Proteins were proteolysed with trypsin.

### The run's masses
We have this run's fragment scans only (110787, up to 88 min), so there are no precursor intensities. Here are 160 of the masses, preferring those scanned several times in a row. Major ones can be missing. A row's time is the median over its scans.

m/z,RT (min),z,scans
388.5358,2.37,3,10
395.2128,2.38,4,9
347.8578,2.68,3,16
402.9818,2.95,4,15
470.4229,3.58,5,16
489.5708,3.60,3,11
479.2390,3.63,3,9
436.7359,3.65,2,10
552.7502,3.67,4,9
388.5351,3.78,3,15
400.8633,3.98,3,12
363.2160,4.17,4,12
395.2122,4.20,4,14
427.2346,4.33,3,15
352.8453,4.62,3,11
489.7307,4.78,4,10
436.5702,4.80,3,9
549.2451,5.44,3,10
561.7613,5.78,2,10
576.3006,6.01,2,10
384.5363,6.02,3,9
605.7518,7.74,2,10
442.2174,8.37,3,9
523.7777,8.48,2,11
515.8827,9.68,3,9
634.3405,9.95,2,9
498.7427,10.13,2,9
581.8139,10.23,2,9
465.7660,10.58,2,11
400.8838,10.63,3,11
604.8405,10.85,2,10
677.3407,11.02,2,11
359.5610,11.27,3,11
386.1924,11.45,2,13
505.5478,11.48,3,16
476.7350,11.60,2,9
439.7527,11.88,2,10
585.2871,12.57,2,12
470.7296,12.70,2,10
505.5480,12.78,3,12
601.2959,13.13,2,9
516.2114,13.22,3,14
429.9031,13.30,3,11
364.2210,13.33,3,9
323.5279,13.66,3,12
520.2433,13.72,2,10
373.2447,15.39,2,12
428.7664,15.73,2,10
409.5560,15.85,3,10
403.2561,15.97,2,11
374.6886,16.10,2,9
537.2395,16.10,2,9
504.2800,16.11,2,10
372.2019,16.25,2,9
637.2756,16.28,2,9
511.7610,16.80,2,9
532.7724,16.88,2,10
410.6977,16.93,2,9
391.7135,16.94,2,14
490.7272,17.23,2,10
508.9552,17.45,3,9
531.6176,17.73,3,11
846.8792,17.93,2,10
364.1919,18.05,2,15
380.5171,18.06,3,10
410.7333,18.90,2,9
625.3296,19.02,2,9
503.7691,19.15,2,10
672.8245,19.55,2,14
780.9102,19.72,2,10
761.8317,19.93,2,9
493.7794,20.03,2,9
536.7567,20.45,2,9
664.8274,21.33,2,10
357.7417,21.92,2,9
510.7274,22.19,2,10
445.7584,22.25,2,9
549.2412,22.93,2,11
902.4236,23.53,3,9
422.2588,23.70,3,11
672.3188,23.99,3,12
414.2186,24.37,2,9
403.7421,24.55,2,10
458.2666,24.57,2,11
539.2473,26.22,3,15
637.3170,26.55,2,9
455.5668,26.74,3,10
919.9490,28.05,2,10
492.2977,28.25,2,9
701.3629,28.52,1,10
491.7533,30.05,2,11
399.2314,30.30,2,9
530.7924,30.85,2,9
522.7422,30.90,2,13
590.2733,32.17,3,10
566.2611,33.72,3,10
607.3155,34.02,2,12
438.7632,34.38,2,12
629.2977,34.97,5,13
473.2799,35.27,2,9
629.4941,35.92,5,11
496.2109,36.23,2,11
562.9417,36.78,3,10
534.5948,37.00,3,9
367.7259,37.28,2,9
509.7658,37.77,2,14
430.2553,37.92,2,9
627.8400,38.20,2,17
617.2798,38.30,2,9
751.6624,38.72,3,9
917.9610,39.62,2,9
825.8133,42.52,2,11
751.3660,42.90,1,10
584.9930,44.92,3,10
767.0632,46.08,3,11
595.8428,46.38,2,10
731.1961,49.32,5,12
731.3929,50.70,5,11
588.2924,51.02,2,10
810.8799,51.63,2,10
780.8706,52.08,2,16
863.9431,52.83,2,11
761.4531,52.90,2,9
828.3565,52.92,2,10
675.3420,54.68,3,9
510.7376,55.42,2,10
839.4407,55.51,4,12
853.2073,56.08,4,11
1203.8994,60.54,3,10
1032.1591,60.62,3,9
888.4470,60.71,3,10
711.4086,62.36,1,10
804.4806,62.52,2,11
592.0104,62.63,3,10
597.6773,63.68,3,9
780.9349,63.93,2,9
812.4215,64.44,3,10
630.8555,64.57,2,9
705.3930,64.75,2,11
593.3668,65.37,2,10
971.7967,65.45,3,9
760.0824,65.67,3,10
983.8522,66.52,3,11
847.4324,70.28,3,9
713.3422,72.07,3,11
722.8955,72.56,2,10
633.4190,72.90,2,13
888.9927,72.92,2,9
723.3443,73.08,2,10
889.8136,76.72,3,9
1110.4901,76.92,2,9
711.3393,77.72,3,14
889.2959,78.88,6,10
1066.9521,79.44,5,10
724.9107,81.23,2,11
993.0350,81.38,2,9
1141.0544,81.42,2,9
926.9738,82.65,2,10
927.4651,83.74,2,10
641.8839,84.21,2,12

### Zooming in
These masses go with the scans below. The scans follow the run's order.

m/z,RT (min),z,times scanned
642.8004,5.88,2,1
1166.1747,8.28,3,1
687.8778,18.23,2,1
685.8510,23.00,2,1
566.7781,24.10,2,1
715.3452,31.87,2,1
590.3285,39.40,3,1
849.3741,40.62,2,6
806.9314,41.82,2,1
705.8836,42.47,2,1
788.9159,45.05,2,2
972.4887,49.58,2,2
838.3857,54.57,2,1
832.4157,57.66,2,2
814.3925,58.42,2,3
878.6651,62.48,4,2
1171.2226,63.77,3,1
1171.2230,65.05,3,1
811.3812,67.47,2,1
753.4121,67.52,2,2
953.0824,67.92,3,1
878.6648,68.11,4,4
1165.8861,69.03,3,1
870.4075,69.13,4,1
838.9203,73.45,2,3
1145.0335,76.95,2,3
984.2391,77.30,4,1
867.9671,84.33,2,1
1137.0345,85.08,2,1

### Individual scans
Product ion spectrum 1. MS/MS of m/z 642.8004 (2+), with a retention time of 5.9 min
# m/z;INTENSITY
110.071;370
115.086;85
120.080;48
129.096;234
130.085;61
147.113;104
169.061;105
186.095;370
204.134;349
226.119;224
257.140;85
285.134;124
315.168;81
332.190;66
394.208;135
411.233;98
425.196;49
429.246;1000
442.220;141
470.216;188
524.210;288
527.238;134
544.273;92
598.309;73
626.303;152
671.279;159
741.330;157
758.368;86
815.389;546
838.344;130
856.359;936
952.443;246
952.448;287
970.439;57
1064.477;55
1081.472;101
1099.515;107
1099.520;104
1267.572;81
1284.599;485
Best hit: GQFHGVDDPQGK (99%)
Peaks accounted for:
110.07 → imm. H
120.08 → imm. F
130.09 → y(1)-NH3
147.11 → y(1)
169.06 → b(2)-NH3
204.13 → y(2)
226.12 → int. PQ
257.14 → int. FH-CO
285.13 → int. FH
315.17 → y(3)-NH3
332.19 → y(3)
411.23 → y(4)-H2O
429.25 → y(4)
442.22 → a(4)
470.22 → b(4)
527.24 → b(5)
544.27 → y(5)
598.31 → a(6)
626.30 → b(6)
741.33 → b(7)
758.37 → y(7)
815.39 → y(8)
838.34 → b(8)-H2O
856.36 → b(8)
952.45 → y(9)
1081.47 → b(10)
1099.52 → y(10)
1284.60 → precursor

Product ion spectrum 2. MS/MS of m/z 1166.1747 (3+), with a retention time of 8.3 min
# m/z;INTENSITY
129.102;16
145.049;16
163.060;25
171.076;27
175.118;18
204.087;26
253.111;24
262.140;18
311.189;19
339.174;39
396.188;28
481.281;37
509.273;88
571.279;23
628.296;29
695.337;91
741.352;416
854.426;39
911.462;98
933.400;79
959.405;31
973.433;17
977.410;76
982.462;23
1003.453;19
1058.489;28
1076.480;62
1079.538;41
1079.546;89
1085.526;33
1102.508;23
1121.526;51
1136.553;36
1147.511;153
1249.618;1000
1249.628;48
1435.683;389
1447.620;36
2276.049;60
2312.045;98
Best hit: no peptide assigned

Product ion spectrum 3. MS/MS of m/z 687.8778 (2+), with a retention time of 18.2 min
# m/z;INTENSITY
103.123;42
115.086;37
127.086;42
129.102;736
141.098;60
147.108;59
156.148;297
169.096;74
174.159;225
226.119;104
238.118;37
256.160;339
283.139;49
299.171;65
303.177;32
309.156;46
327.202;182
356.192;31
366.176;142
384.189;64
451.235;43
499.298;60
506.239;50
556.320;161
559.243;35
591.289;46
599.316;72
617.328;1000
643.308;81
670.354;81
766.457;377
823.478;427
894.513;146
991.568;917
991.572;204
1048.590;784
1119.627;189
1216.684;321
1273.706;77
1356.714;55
Best hit: TGPAGPAGPIGPVGAR (99%)
Peaks accounted for:
169.10 → int. PA
226.12 → int. GPA
238.12 → b(3)-H2O
283.14 → int. GPAG
303.18 → y(3)
309.16 → b(4)-H2O
356.19 → a(5)
366.18 → b(5)-H2O
384.19 → b(5)
499.30 → y(5)
556.32 → y(6)
591.29 → b(8)-H2O
766.46 → y(8)
823.48 → y(9)
894.51 → y(10)
991.57 → y(11)
1048.59 → y(12)
1119.63 → y(13)
1216.68 → y(14)
1273.71 → y(15)

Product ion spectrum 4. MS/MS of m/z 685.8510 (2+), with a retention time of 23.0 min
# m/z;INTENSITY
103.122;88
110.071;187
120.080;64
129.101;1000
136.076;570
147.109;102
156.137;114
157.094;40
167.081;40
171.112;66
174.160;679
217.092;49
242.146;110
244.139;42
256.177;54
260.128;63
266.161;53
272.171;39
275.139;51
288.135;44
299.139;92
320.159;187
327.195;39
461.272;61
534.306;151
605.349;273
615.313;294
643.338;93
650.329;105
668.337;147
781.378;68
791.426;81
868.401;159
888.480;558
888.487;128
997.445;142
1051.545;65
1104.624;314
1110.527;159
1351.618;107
Best hit: GVYYPGSSVSLNK (99%)
Peaks accounted for:
129.10 → a(2)
136.08 → imm. Y
320.16 → b(3)
461.27 → y(4)
791.43 → y(8)
888.48 → y(9)
997.45 → b(10)
1051.55 → y(10)
1110.53 → b(11)

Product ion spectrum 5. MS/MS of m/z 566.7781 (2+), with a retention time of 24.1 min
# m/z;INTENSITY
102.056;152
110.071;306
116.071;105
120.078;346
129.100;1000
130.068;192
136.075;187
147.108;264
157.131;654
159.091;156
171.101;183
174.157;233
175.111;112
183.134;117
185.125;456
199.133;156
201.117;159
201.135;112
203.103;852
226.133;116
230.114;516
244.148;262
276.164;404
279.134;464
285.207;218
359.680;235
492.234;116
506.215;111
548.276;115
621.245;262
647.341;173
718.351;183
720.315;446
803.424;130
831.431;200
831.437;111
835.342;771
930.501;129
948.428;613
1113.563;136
Best hit: ALLDVDDDTR (99%)
Peaks accounted for:
157.13 → a(2)
276.16 → y(2)
506.22 → y(4)
621.25 → y(5)
720.32 → y(6)
835.34 → y(7)
948.43 → y(8)

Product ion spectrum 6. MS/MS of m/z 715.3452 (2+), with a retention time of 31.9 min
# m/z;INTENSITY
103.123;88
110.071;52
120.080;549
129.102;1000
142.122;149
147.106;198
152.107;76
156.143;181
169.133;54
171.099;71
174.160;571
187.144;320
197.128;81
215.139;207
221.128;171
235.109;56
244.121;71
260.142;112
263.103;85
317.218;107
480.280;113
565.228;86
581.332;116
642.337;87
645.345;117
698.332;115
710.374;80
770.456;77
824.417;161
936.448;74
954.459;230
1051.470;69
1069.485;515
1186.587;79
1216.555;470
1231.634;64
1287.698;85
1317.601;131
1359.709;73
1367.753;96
Best hit: LTFDENETYGIK (99%)
Peaks accounted for:
120.08 → imm. F
129.10 → y(1)-H2O
187.14 → a(2)
197.13 → b(2)-H2O
215.14 → b(2)
317.22 → y(3)
480.28 → y(4)
581.33 → y(5)
710.37 → y(6)
824.42 → y(7)
1051.47 → y(9)-NH3

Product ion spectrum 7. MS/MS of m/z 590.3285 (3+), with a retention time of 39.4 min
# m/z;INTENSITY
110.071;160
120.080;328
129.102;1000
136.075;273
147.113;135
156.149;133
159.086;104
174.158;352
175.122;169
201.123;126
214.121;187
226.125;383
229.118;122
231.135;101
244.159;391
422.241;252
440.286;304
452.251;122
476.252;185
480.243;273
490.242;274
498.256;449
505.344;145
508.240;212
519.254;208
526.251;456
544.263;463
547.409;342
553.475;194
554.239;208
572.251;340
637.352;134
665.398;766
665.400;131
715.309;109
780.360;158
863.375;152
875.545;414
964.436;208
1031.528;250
Best hit: VNTYSTNLPIPQPVPK isolated at M+1 (85%)
Peaks accounted for:
129.10 → y(1)-H2O
136.08 → imm. Y
147.11 → y(1)
214.12 → b(2)
422.24 → int. PQPV
440.29 → y(4)
637.35 → y(12)-NH3++
665.40 → y(6)
780.36 → b(7)
875.55 → y(8)

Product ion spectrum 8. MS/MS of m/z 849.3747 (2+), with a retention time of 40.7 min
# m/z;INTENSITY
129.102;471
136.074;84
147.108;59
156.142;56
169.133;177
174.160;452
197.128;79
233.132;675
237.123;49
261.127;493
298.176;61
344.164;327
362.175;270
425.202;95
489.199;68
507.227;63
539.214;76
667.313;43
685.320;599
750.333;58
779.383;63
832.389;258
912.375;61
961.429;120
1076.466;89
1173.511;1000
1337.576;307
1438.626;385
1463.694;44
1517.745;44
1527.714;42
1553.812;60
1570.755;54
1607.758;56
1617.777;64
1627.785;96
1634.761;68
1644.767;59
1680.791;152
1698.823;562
Best hit: M[Oxidation]ITYPDEFPYYDK (99%)
Peaks accounted for:
129.10 → y(1)-H2O
136.07 → imm. Y
197.13 → b(2)-CH4SO
233.13 → a(2)
261.13 → b(2)
298.18 → b(3)-CH4SO
344.16 → b(3)-H2O
362.18 → b(3)
425.20 → y(3)
489.20 → int. PDEF
507.23 → b(4)-H2O
539.21 → int. PYYD
667.31 → y(5)-H2O
685.32 → y(5)
832.39 → y(6)
961.43 → y(7)
1076.47 → y(8)
1173.51 → y(9)

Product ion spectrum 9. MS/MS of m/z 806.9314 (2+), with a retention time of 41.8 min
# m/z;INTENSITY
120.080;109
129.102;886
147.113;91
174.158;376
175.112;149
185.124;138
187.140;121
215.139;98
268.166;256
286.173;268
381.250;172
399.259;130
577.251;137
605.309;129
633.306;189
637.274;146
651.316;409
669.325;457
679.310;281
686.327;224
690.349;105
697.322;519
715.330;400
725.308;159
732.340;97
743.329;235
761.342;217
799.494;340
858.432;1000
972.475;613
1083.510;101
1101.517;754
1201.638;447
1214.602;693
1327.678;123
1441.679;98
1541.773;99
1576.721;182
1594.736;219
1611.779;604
Best hit: LATILENPALSAEDR (99%)
Peaks accounted for:
268.17 → b(3)-H2O
286.17 → b(3)
381.25 → b(4)-H2O
399.26 → b(4)
577.25 → y(5)
690.35 → y(6)
858.43 → y(8)
972.48 → y(9)
1083.51 → y(10)-H2O
1101.52 → y(10)
1214.60 → y(11)
1327.68 → y(12)

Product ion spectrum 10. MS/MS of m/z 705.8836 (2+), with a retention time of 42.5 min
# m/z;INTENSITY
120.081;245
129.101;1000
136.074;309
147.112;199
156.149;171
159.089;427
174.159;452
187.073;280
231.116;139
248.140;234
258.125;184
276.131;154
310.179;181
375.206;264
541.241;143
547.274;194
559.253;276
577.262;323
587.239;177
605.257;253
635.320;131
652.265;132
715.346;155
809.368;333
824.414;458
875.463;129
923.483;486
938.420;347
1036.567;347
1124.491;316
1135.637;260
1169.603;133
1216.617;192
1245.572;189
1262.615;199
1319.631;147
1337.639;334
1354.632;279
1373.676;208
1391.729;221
Best hit: QFVIVANDITYK (99%)
Peaks accounted for:
120.08 → imm. F
129.10 → y(1)-H2O
136.07 → imm. Y
147.11 → y(1)
248.14 → a(2)
258.13 → b(2)-H2O
276.13 → b(2)
310.18 → y(2)
375.21 → b(3)
824.41 → y(7)
923.48 → y(8)
1036.57 → y(9)
1135.64 → y(10)

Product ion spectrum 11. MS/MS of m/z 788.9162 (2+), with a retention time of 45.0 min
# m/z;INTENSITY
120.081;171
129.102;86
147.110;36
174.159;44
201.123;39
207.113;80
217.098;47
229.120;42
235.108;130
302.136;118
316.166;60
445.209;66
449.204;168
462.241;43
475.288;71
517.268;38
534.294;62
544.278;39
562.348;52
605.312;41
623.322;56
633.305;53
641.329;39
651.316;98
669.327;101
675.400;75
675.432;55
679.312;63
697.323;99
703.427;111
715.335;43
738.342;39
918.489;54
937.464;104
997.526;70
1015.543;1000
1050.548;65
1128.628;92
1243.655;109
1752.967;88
Best hit: FSVDLPQDTVNTLK (99%)
Peaks accounted for:
120.08 → imm. F
129.10 → y(1)-H2O
147.11 → y(1)
201.12 → int. TV
207.11 → a(2)
217.10 → b(2)-H2O
229.12 → int. DL
235.11 → b(2)
302.14 → int. SVD
316.17 → b(3)-H2O
449.20 → b(4)
475.29 → y(4)
544.28 → b(5)-H2O
641.33 → b(6)-H2O
675.40 → y(6)
918.49 → y(8)
997.53 → y(9)-H2O
1015.54 → y(9)
1128.63 → y(10)
1243.66 → y(11)

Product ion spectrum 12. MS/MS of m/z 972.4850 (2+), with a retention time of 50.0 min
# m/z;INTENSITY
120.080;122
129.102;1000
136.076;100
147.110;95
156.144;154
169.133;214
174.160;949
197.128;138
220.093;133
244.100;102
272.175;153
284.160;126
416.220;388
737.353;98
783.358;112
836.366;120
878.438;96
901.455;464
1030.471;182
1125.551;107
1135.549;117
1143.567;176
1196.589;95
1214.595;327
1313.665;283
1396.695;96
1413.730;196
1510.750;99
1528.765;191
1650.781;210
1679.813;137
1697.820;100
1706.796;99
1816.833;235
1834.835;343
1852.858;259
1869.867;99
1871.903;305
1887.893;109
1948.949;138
Best hit: ENLFFNHQLAVTNPVSN (90%)
Peaks accounted for:
120.08 → imm. F
220.09 → y(2)
284.16 → int. PVS
416.22 → y(4)
1030.47 → b(8)
1125.55 → b(9)-H2O
1143.57 → b(9)
1196.59 → b(10)-H2O
1214.60 → b(10)
1313.67 → b(11)
1396.70 → b(12)-H2O
1510.75 → b(13)-H2O
1528.77 → b(13)

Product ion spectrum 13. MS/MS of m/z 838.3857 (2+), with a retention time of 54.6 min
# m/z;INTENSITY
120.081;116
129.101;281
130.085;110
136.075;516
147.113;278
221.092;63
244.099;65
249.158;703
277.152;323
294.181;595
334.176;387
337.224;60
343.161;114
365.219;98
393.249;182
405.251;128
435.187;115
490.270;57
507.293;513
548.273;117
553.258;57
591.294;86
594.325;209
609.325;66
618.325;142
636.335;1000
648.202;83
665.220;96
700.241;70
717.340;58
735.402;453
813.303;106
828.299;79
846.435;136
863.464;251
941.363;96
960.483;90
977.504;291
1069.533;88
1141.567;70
Best hit: LYGVDC[Trioxidation]NQVENVFK (90%)
Peaks accounted for:
120.08 → imm. F
129.10 → y(1)-H2O
130.09 → y(1)-NH3
136.08 → imm. Y
147.11 → y(1)
221.09 → int. YG
249.16 → a(2)
277.15 → b(2)
294.18 → y(2)
334.18 → b(3)
343.16 → int. VEN
393.25 → y(3)
435.19 → int. YGVD
490.27 → y(4)-NH3
507.29 → y(4)
548.27 → b(5)
618.33 → y(5)-H2O
636.34 → y(5)
735.40 → y(6)
813.30 → b(7)
846.44 → y(7)-NH3
863.46 → y(7)
941.36 → b(8)
960.48 → y(8)-NH3
977.50 → y(8)

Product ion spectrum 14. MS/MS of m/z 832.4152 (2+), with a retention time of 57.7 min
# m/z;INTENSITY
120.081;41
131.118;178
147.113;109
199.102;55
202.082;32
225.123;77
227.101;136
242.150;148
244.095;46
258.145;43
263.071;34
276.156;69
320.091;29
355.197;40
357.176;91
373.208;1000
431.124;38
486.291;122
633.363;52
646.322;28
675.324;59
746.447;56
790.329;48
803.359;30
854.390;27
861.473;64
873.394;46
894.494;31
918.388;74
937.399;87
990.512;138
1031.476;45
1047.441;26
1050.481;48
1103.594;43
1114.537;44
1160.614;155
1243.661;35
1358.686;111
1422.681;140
Best hit: LQDM[Oxidation]GLEDLFIPEK (99%)
Peaks accounted for:
120.08 → imm. F
147.11 → y(1)
225.12 → b(2)-NH3
227.10 → int. PE
242.15 → b(2)
244.10 → int. QD
258.15 → y(2)-H2O
263.07 → int. DM[Oxidation]
276.16 → y(2)
320.09 → int. DM[Oxidation]G
355.20 → y(3)-H2O
357.18 → b(3)
373.21 → y(3)
486.29 → y(4)
633.36 → y(5)
746.45 → y(6)
803.36 → b(7)
854.39 → b(8)-CH4SO
861.47 → y(7)
918.39 → b(8)
990.51 → y(8)
1031.48 → b(9)
1103.59 → y(9)
1114.54 → b(10)-CH4SO
1160.61 → y(10)
1243.66 → y(11)-CH4SO
1358.69 → y(12)-CH4SO
1422.68 → y(12)

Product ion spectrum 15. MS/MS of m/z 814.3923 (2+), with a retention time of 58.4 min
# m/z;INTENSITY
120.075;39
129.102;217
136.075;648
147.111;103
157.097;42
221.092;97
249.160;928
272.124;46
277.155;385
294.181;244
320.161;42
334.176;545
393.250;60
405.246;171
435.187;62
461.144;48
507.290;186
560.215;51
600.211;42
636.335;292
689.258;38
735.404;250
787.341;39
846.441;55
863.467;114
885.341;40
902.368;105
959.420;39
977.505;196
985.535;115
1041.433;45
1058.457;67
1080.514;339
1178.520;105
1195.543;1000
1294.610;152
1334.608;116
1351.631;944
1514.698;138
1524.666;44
Relative to scan 13, the neutral mass is about 47.99 Da lighter. The peaks in common include scan 13's y(1), y(2), y(3), y(4), y(5), y(6), y(7) and y(8).
Best hit: LYGVDCNQVENVFK (99%)
Peaks accounted for:
129.10 → y(1)-H2O
136.08 → imm. Y
147.11 → y(1)
157.10 → int. GV
221.09 → int. YG
249.16 → a(2)
272.12 → int. GVD
277.16 → b(2)
294.18 → y(2)
320.16 → int. YGV
334.18 → b(3)
393.25 → y(3)
435.19 → int. YGVD
461.14 → int. DCNQ
507.29 → y(4)
636.34 → y(5)
735.40 → y(6)
846.44 → y(7)-NH3
863.47 → y(7)
977.51 → y(8)
1080.51 → y(9)
1178.52 → y(10)-NH3
1195.54 → y(10)
1294.61 → y(11)
1334.61 → b(12)
1351.63 → y(12)
1514.70 → y(13)

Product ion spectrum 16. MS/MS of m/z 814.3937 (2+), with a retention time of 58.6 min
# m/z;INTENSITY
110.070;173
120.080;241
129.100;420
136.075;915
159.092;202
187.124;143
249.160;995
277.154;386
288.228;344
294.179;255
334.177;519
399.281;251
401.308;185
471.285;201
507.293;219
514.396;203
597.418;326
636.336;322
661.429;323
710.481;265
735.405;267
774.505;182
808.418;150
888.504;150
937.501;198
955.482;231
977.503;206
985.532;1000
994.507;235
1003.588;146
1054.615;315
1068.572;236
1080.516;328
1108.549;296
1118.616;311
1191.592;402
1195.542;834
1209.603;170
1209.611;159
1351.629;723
Same precursor as scan 15 and at about the same time. The peaks in common include that scan's y(2), y(4), y(5), y(6), y(8), y(9), y(10) and y(12).
Best hit: LYGVDCNQVENVFK (99%)
Peaks accounted for:
120.08 → imm. F
136.08 → imm. Y
249.16 → a(2)
277.15 → b(2)
294.18 → y(2)
334.18 → b(3)
507.29 → y(4)
636.34 → y(5)
735.41 → y(6)
977.50 → y(8)
1080.52 → y(9)
1195.54 → y(10)
1351.63 → y(12)

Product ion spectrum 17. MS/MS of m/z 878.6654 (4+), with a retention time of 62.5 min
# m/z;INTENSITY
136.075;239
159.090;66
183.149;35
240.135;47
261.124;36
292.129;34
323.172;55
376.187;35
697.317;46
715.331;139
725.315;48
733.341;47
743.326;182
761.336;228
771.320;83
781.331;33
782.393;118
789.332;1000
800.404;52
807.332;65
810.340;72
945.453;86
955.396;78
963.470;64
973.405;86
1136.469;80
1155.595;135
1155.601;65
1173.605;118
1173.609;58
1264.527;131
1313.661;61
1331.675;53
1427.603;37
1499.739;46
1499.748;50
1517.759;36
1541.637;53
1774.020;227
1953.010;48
Best hit: EEDWHLYYQYNPAATIWGTPLYW[Oxidation]GHAVSK (30%); or EEDWHLYYQYNPAATIWGTPLYWGH[Oxidation]AVSK (10%)
Peaks accounted for (first sequence):
136.08 → imm. Y
159.09 → imm. W
240.14 → int. PAA
292.13 → int. YQ
771.32 → b(11)++
782.39 → y(7)-H2O
800.40 → y(7)
810.34 → b(6)
945.45 → y(8)-H2O
955.40 → b(7)-H2O
963.47 → y(8)
973.41 → b(7)
1136.47 → b(8)
1155.60 → y(10)-H2O
1173.61 → y(10)
1264.53 → b(9)
1313.66 → y(12)-H2O
1331.68 → y(12)
1427.60 → b(10)
1499.74 → y(13)-H2O
1517.76 → y(13)
1541.64 → b(11)
1953.01 → y(18)-H2O

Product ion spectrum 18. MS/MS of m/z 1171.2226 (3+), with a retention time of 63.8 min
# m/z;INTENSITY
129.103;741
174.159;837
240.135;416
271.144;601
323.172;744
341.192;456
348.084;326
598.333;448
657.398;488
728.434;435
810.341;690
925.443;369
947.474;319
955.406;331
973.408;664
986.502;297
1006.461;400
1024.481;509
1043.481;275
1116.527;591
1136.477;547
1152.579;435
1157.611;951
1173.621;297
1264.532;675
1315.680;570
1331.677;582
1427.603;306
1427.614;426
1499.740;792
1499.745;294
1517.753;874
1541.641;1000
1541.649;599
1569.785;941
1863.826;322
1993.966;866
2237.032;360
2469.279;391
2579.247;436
Best hit: EEDWHLYYQYNPAATIWGTP[Oxidation]LYWGHAVSK (25%); or EEDWHLYYQYNPAATIW[Oxidation]GTPLYWGHAVSK (15%)
Peaks accounted for (first sequence):
129.10 → y(1)-H2O
240.14 → int. PAA
598.33 → y(6)
810.34 → b(6)
947.47 → y(8)
955.41 → b(7)-H2O
973.41 → b(7)
1136.48 → b(8)
1173.62 → y(10)
1264.53 → b(9)
1331.68 → y(12)
1427.60 → b(10)
1499.75 → y(13)-H2O
1517.75 → y(13)
1541.64 → b(11)
1569.79 → y(26)++
1863.83 → b(15)-H2O

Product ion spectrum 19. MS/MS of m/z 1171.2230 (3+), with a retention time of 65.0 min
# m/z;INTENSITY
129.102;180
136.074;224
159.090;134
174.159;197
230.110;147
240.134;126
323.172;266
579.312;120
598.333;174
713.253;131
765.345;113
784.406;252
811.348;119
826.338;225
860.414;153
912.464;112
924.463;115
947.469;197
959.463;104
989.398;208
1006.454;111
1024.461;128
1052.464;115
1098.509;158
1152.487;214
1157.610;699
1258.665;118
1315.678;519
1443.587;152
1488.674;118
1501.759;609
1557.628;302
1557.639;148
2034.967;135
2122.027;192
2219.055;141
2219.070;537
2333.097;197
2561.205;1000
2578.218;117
Best hit: EEDW[Oxidation]HLYYQYNPAATIWGTPLYWGHAVSK (30%); or EEDWH[Oxidation]LYYQYNPAATIWGTPLYWGHAVSK (10%)
Peaks accounted for (first sequence):
129.10 → y(1)-H2O
136.07 → imm. Y
159.09 → imm. W
240.13 → int. PAA
579.31 → y(10)++
598.33 → y(6)
713.25 → b(5)
784.41 → y(7)
826.34 → b(6)
947.47 → y(8)
989.40 → b(7)
1157.61 → y(10)
1258.67 → y(11)
1315.68 → y(12)
1443.59 → b(10)
1501.76 → y(13)
1557.63 → b(11)

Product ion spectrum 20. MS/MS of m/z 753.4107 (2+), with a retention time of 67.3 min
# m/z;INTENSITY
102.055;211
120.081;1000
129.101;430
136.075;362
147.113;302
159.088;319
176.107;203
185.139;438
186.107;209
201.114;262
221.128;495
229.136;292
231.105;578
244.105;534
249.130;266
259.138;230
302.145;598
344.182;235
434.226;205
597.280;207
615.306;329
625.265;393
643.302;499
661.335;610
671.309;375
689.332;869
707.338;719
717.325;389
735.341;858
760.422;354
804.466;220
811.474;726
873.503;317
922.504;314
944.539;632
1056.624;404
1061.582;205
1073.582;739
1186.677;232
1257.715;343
Best hit: FTALEALNVIESAK (80%); or FTAIEALNVIESAK (20%)
Peaks accounted for (first sequence):
102.06 → imm. E
120.08 → imm. F
129.10 → y(1)-H2O
147.11 → y(1)
221.13 → a(2)
302.15 → b(3)-H2O
434.23 → y(4)
615.31 → b(6)-H2O
760.42 → y(7)
873.50 → y(8)
944.54 → y(9)
1073.58 → y(10)
1186.68 → y(11)
1257.72 → y(12)

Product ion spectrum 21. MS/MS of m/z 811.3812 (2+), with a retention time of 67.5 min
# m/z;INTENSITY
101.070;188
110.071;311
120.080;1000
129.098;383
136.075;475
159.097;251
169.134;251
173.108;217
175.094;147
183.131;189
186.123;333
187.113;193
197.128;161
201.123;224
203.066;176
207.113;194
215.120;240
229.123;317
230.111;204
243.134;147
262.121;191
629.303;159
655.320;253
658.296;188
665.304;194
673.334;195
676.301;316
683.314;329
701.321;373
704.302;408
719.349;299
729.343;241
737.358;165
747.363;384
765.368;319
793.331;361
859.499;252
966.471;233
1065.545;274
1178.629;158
Best hit: unassigned

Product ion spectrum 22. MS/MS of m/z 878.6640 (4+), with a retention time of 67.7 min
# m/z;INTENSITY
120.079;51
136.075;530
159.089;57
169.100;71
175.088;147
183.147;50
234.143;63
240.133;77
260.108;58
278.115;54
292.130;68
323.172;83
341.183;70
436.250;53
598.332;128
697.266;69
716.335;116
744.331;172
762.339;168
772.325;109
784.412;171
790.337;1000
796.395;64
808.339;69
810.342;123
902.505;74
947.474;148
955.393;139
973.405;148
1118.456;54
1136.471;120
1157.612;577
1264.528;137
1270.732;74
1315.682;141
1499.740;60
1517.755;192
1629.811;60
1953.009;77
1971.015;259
Best hit: EEDWHLYYQYNPAATIW[Oxidation]GTPLYWGHAVSK (35%)
Peaks accounted for:
136.08 → imm. Y
234.14 → y(2)
240.13 → int. PAA
278.12 → int. YN
292.13 → int. YQ
341.18 → int. PAAT
598.33 → y(6)
697.27 → b(5)
784.41 → y(7)
810.34 → b(6)
947.47 → y(8)
955.39 → b(7)-H2O
973.41 → b(7)
1118.46 → b(8)-H2O
1136.47 → b(8)
1157.61 → y(10)
1264.53 → b(9)
1315.68 → y(12)
1499.74 → y(13)-H2O
1517.76 → y(13)
1953.01 → y(18)-H2O
1971.02 → y(18)

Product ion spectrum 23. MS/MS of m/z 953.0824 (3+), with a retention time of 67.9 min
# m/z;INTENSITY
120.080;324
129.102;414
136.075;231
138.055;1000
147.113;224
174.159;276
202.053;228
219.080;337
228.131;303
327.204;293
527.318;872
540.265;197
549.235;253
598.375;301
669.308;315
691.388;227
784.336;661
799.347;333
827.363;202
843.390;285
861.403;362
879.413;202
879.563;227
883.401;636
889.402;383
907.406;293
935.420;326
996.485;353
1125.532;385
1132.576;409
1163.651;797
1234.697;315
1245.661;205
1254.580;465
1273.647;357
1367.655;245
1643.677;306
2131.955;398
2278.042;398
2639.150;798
Best hit: AM[Oxidation]SSDAFGSDDKDFLEEIVDETYEK (99%)
Peaks accounted for:
120.08 → imm. F
129.10 → y(1)-H2O
136.08 → imm. Y
147.11 → y(1)
219.08 → b(2)
540.27 → y(4)
669.31 → y(5)
784.34 → y(6)
883.40 → y(7)
996.49 → y(8)
1125.53 → y(9)
1254.58 → y(10)
1367.66 → y(11)
2131.96 → y(18)
2639.15 → y(23)

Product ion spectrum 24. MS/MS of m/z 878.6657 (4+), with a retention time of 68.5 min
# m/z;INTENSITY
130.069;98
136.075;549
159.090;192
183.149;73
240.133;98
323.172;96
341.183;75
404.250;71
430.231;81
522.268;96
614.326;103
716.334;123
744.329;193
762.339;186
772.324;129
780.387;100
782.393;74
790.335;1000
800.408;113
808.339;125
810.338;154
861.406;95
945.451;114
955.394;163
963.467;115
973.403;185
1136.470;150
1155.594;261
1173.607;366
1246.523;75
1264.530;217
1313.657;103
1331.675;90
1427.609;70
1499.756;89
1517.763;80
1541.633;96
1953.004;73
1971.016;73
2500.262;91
Best hit: EEDWHLYYQYNPAATIWGTPLYWGH[Oxidation]AVSK (35%)
Peaks accounted for:
136.08 → imm. Y
159.09 → imm. W
240.13 → int. PAA
341.18 → int. PAAT
404.25 → y(4)
614.33 → y(6)
782.39 → y(7)-H2O
800.41 → y(7)
810.34 → b(6)
945.45 → y(8)-H2O
955.39 → b(7)-H2O
963.47 → y(8)
973.40 → b(7)
1136.47 → b(8)
1155.59 → y(10)-H2O
1173.61 → y(10)
1246.52 → b(9)-H2O
1264.53 → b(9)
1313.66 → y(12)-H2O
1331.68 → y(12)
1499.76 → y(13)-H2O
1517.76 → y(13)
1541.63 → b(11)
1953.00 → y(18)-H2O
1971.02 → y(18)

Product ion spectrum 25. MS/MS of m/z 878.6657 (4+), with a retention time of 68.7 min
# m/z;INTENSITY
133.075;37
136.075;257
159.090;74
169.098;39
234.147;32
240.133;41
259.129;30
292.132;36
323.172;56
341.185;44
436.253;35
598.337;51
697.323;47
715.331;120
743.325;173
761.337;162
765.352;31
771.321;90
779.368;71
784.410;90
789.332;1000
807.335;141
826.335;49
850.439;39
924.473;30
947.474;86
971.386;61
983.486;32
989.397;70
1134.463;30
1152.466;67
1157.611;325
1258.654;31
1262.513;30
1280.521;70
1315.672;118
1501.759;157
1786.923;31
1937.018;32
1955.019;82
Best hit: EEDW[Oxidation]HLYYQYNPAATIWGTPLYWGHAVSK (55%); or EEDWH[Oxidation]LYYQYNPAATIWGTPLYWGHAVSK (15%)
Peaks accounted for (first sequence):
136.08 → imm. Y
159.09 → imm. W
169.10 → int. PA
234.15 → y(2)
240.13 → int. PAA
598.34 → y(6)
784.41 → y(7)
826.34 → b(6)
947.47 → y(8)
971.39 → b(7)-H2O
989.40 → b(7)
1134.46 → b(8)-H2O
1152.47 → b(8)
1157.61 → y(10)
1258.65 → y(11)
1262.51 → b(9)-H2O
1280.52 → b(9)
1315.67 → y(12)
1501.76 → y(13)
1786.92 → y(16)
1937.02 → y(18)-H2O
1955.02 → y(18)

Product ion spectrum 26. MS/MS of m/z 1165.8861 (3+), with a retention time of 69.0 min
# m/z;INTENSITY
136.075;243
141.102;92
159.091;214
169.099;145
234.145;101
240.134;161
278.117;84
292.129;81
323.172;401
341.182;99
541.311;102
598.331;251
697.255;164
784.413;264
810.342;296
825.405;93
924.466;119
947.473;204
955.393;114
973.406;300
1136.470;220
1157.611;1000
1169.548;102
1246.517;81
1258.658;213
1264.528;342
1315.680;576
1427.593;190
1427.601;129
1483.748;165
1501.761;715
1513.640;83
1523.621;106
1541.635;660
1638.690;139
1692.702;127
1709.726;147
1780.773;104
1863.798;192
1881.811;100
Best hit: EEDWHLYYQYNPAATIWGTPLYWGHAVSK (99%)
Peaks accounted for:
136.08 → imm. Y
141.10 → int. PA-CO
159.09 → imm. W
169.10 → int. PA
234.15 → y(2)
240.13 → int. PAA
292.13 → int. YQ
341.18 → int. PAAT
541.31 → y(5)
598.33 → y(6)
697.26 → b(5)
784.41 → y(7)
810.34 → b(6)
947.47 → y(8)
955.39 → b(7)-H2O
973.41 → b(7)
1136.47 → b(8)
1157.61 → y(10)
1246.52 → b(9)-H2O
1258.66 → y(11)
1264.53 → b(9)
1315.68 → y(12)
1427.59 → b(10)
1483.75 → y(13)-H2O
1501.76 → y(13)
1513.64 → a(11)
1523.62 → b(11)-H2O
1541.64 → b(11)
1638.69 → b(12)
1692.70 → b(13)-NH3
1709.73 → b(13)
1780.77 → b(14)
1863.80 → b(15)-H2O
1881.81 → b(15)

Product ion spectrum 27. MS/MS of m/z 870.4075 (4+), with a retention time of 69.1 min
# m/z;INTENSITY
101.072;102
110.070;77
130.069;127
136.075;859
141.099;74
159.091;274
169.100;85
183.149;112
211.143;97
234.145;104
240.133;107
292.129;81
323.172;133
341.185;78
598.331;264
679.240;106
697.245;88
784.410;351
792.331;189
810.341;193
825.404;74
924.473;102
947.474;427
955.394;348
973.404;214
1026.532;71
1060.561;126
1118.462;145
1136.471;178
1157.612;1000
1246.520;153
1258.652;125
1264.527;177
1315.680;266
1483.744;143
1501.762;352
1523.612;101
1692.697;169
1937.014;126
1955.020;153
Compared with scan 26, this peptide measures about 17.04 Da lighter. Recurring here: that scan's y(2), y(6), y(7), y(8), y(10), y(11), y(12) and y(13). Shifted by that mass: that scan's b(13) to 1692.70.
Best hit: EEDWHLYYQYN[Ammonia-loss]PAATIWGTPLYWGHAVSK (70%)
Peaks accounted for:
101.07 → imm. Q
110.07 → imm. H
136.08 → imm. Y
159.09 → imm. W
183.15 → int. PL-CO
211.14 → int. PL
234.15 → y(2)
240.13 → int. PAA
292.13 → int. YQ
341.19 → int. PAAT
598.33 → y(6)
784.41 → y(7)
792.33 → b(6)-H2O
810.34 → b(6)
947.47 → y(8)
955.39 → b(7)-H2O
973.40 → b(7)
1060.56 → y(9)
1118.46 → b(8)-H2O
1136.47 → b(8)
1157.61 → y(10)
1246.52 → b(9)-H2O
1258.65 → y(11)
1264.53 → b(9)
1315.68 → y(12)
1483.74 → y(13)-H2O
1501.76 → y(13)
1692.70 → b(13)
1937.01 → y(18)-H2O
1955.02 → y(18)

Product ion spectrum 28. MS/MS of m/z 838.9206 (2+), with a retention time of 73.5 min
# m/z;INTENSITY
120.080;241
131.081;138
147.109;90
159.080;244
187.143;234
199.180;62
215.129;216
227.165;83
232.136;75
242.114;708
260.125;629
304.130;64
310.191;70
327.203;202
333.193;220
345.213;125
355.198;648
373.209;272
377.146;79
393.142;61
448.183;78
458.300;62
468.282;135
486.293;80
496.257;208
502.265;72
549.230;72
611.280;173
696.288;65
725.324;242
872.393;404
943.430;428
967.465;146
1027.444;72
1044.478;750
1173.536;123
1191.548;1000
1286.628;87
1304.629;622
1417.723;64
Best hit: SATILFTAFNDYWK (99%)
Peaks accounted for:
120.08 → imm. F
131.08 → a(2)
242.11 → b(3)-H2O
260.13 → b(3)
333.19 → y(2)
345.21 → a(4)
355.20 → b(4)-H2O
373.21 → b(4)
377.15 → int. FND
393.14 → int. NDY
448.18 → int. AFND
458.30 → a(5)
468.28 → b(5)-H2O
486.29 → b(5)
496.26 → y(3)
611.28 → y(4)
725.32 → y(5)
872.39 → y(6)
943.43 → y(7)
1027.44 → y(8)-NH3
1044.48 → y(8)
1173.54 → y(9)-H2O
1191.55 → y(9)
1286.63 → y(10)-H2O
1304.63 → y(10)
1417.72 → y(11)

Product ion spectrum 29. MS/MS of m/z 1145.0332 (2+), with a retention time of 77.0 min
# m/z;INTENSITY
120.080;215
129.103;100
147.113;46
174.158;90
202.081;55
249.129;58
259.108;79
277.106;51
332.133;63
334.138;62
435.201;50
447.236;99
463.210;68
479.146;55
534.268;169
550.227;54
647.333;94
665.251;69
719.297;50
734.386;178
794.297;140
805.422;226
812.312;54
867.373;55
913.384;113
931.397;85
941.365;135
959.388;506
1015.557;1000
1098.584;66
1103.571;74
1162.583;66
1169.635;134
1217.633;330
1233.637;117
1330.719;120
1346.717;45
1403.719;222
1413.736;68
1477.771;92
Best hit: EFGFSDEMIAM[Oxidation]PIASLSGGWK (90%); or EFGFSDEM[Oxidation]IAMPIASLSGGWK (10%)
Peaks accounted for (first sequence):
120.08 → imm. F
129.10 → y(1)-H2O
147.11 → y(1)
202.08 → int. SGG
259.11 → b(2)-H2O
334.14 → b(3)
447.24 → y(4)
534.27 → y(5)
550.23 → b(5)-H2O
665.25 → b(6)-H2O
734.39 → y(7)
794.30 → b(7)-H2O
805.42 → y(8)
812.31 → b(7)
1015.56 → y(10)
1162.58 → y(11)
1169.64 → y(12)-CH4SO
1233.64 → y(12)
1346.72 → y(13)
1477.77 → y(14)

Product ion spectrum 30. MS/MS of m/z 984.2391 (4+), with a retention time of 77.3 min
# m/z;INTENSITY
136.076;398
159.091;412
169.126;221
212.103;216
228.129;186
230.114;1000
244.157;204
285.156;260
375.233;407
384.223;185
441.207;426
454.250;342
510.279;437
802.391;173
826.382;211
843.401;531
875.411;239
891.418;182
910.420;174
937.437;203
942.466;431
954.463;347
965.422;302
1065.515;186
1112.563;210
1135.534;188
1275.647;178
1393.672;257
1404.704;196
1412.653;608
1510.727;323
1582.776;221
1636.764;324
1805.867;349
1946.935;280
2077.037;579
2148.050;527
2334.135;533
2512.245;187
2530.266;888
Best hit: VQDWTNVVVAYEPVWAIGTGLAATAEDAQ[Deamidated]DIHHSIR (70%)
Peaks accounted for:
136.08 → imm. Y
159.09 → imm. W
375.23 → y(3)
441.21 → y(11)+++
826.38 → b(7)-NH3
843.40 → b(7)
942.47 → b(8)
1065.52 → y(21)-H2O++
1112.56 → b(10)
1275.65 → b(11)
1404.70 → b(12)
1582.78 → b(14)-H2O
1805.87 → y(17)
1946.94 → y(19)-NH3
2077.04 → y(20)
2148.05 → y(21)
2334.14 → y(22)
2512.25 → y(24)-H2O
2530.27 → y(24)

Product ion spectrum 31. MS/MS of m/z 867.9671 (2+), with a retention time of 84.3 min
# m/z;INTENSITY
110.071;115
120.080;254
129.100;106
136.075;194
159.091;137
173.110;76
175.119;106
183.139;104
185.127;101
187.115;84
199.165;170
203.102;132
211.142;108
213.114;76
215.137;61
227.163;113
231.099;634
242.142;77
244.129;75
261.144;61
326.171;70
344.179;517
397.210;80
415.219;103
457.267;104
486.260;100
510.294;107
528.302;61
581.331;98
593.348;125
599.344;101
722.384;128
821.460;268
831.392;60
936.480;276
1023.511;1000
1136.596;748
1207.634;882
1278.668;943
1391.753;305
Best hit: TELLAALSDVEYAIAR (99%)
Peaks accounted for:
136.08 → imm. Y
175.12 → y(1)
185.13 → int. LA
203.10 → a(2)
231.10 → b(2)
326.17 → b(3)-H2O
344.18 → b(3)
415.22 → int. LSDV
457.27 → b(4)
510.29 → b(5)-H2O
528.30 → b(5)
581.33 → b(6)-H2O
593.35 → y(5)
599.34 → b(6)
722.38 → y(6)
821.46 → y(7)
936.48 → y(8)
1023.51 → y(9)
1136.60 → y(10)
1207.63 → y(11)
1278.67 → y(12)
1391.75 → y(13)

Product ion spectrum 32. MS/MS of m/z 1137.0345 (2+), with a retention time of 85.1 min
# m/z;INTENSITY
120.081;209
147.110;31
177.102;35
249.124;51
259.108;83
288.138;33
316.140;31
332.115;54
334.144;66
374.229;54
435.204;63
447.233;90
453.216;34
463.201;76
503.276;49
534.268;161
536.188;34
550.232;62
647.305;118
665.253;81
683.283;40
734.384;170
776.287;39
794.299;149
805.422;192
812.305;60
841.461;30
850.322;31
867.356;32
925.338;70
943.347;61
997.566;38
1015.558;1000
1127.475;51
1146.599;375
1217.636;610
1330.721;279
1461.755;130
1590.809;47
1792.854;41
Against scan 29, this peptide measures about 16.00 Da lighter. Recurring here: that scan's b(3), b(7), y(4), y(5), y(7), y(8) and y(10). Shifted by that mass: that scan's y(11) to 1146.60, y(12) to 1217.64, y(13) to 1330.72, y(14) to 1461.76.
Best hit: EFGFSDEMIAMPIASLSGGWK (99%)
Peaks accounted for:
120.08 → imm. F
249.12 → a(2)
259.11 → b(2)-H2O
334.14 → b(3)
447.23 → y(4)
463.20 → b(4)-H2O
534.27 → y(5)
550.23 → b(5)-H2O
665.25 → b(6)-H2O
734.38 → y(7)
794.30 → b(7)-H2O
805.42 → y(8)
812.31 → b(7)
925.34 → b(8)-H2O
943.35 → b(8)
1015.56 → y(10)
1127.48 → b(10)
1146.60 → y(11)
1217.64 → y(12)
1330.72 → y(13)
1461.76 → y(14)
1590.81 → y(15)
1792.85 → y(17)

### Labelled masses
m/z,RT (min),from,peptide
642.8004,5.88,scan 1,GQFHGVDDPQGK
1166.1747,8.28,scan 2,unknown
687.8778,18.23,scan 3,TGPAGPAGPIGPVGAR
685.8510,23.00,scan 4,GVYYPGSSVSLNK
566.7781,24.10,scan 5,ALLDVDDDTR
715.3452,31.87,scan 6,LTFDENETYGIK
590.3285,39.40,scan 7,VNTYSTNLPIPQPVPK isolated at M+1
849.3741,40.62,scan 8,M[Oxidation]ITYPDEFPYYDK
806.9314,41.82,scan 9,LATILENPALSAEDR
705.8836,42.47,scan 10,QFVIVANDITYK
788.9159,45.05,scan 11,FSVDLPQDTVNTLK
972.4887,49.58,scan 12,ENLFFNHQLAVTNPVSN
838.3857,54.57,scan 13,LYGVDC[Trioxidation]NQVENVFK
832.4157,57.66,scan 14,LQDM[Oxidation]GLEDLFIPEK
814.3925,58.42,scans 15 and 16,LYGVDCNQVENVFK
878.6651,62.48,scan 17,EEDWHLYYQYNPAATIWGTPLYW[Oxidation]GHAVSK (only a guess)
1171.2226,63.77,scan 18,EEDWHLYYQYNPAATIWGTP[Oxidation]LYWGHAVSK (only a guess)
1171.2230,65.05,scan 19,EEDW[Oxidation]HLYYQYNPAATIWGTPLYWGHAVSK (only a guess)
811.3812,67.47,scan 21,unknown
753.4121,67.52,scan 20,FTALEALNVIESAK (I or L uncertain)
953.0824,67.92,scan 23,AM[Oxidation]SSDAFGSDDKDFLEEIVDETYEK
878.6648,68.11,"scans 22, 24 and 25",EEDW[Oxidation]HLYYQYNPAATIWGTPLYWGHAVSK (uncertain)
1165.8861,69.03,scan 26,EEDWHLYYQYNPAATIWGTPLYWGHAVSK
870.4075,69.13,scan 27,EEDWHLYYQYN[Ammonia-loss]PAATIWGTPLYWGHAVSK (uncertain)
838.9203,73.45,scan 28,SATILFTAFNDYWK
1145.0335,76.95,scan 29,EFGFSDEMIAM[Oxidation]PIASLSGGWK (site uncertain)
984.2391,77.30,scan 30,VQDWTNVVVAYEPVWAIGTGLAATAEDAQ[Deamidated]DIHHSIR (uncertain)
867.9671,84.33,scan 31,TELLAALSDVEYAIAR
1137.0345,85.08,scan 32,EFGFSDEMIAMPIASLSGGWK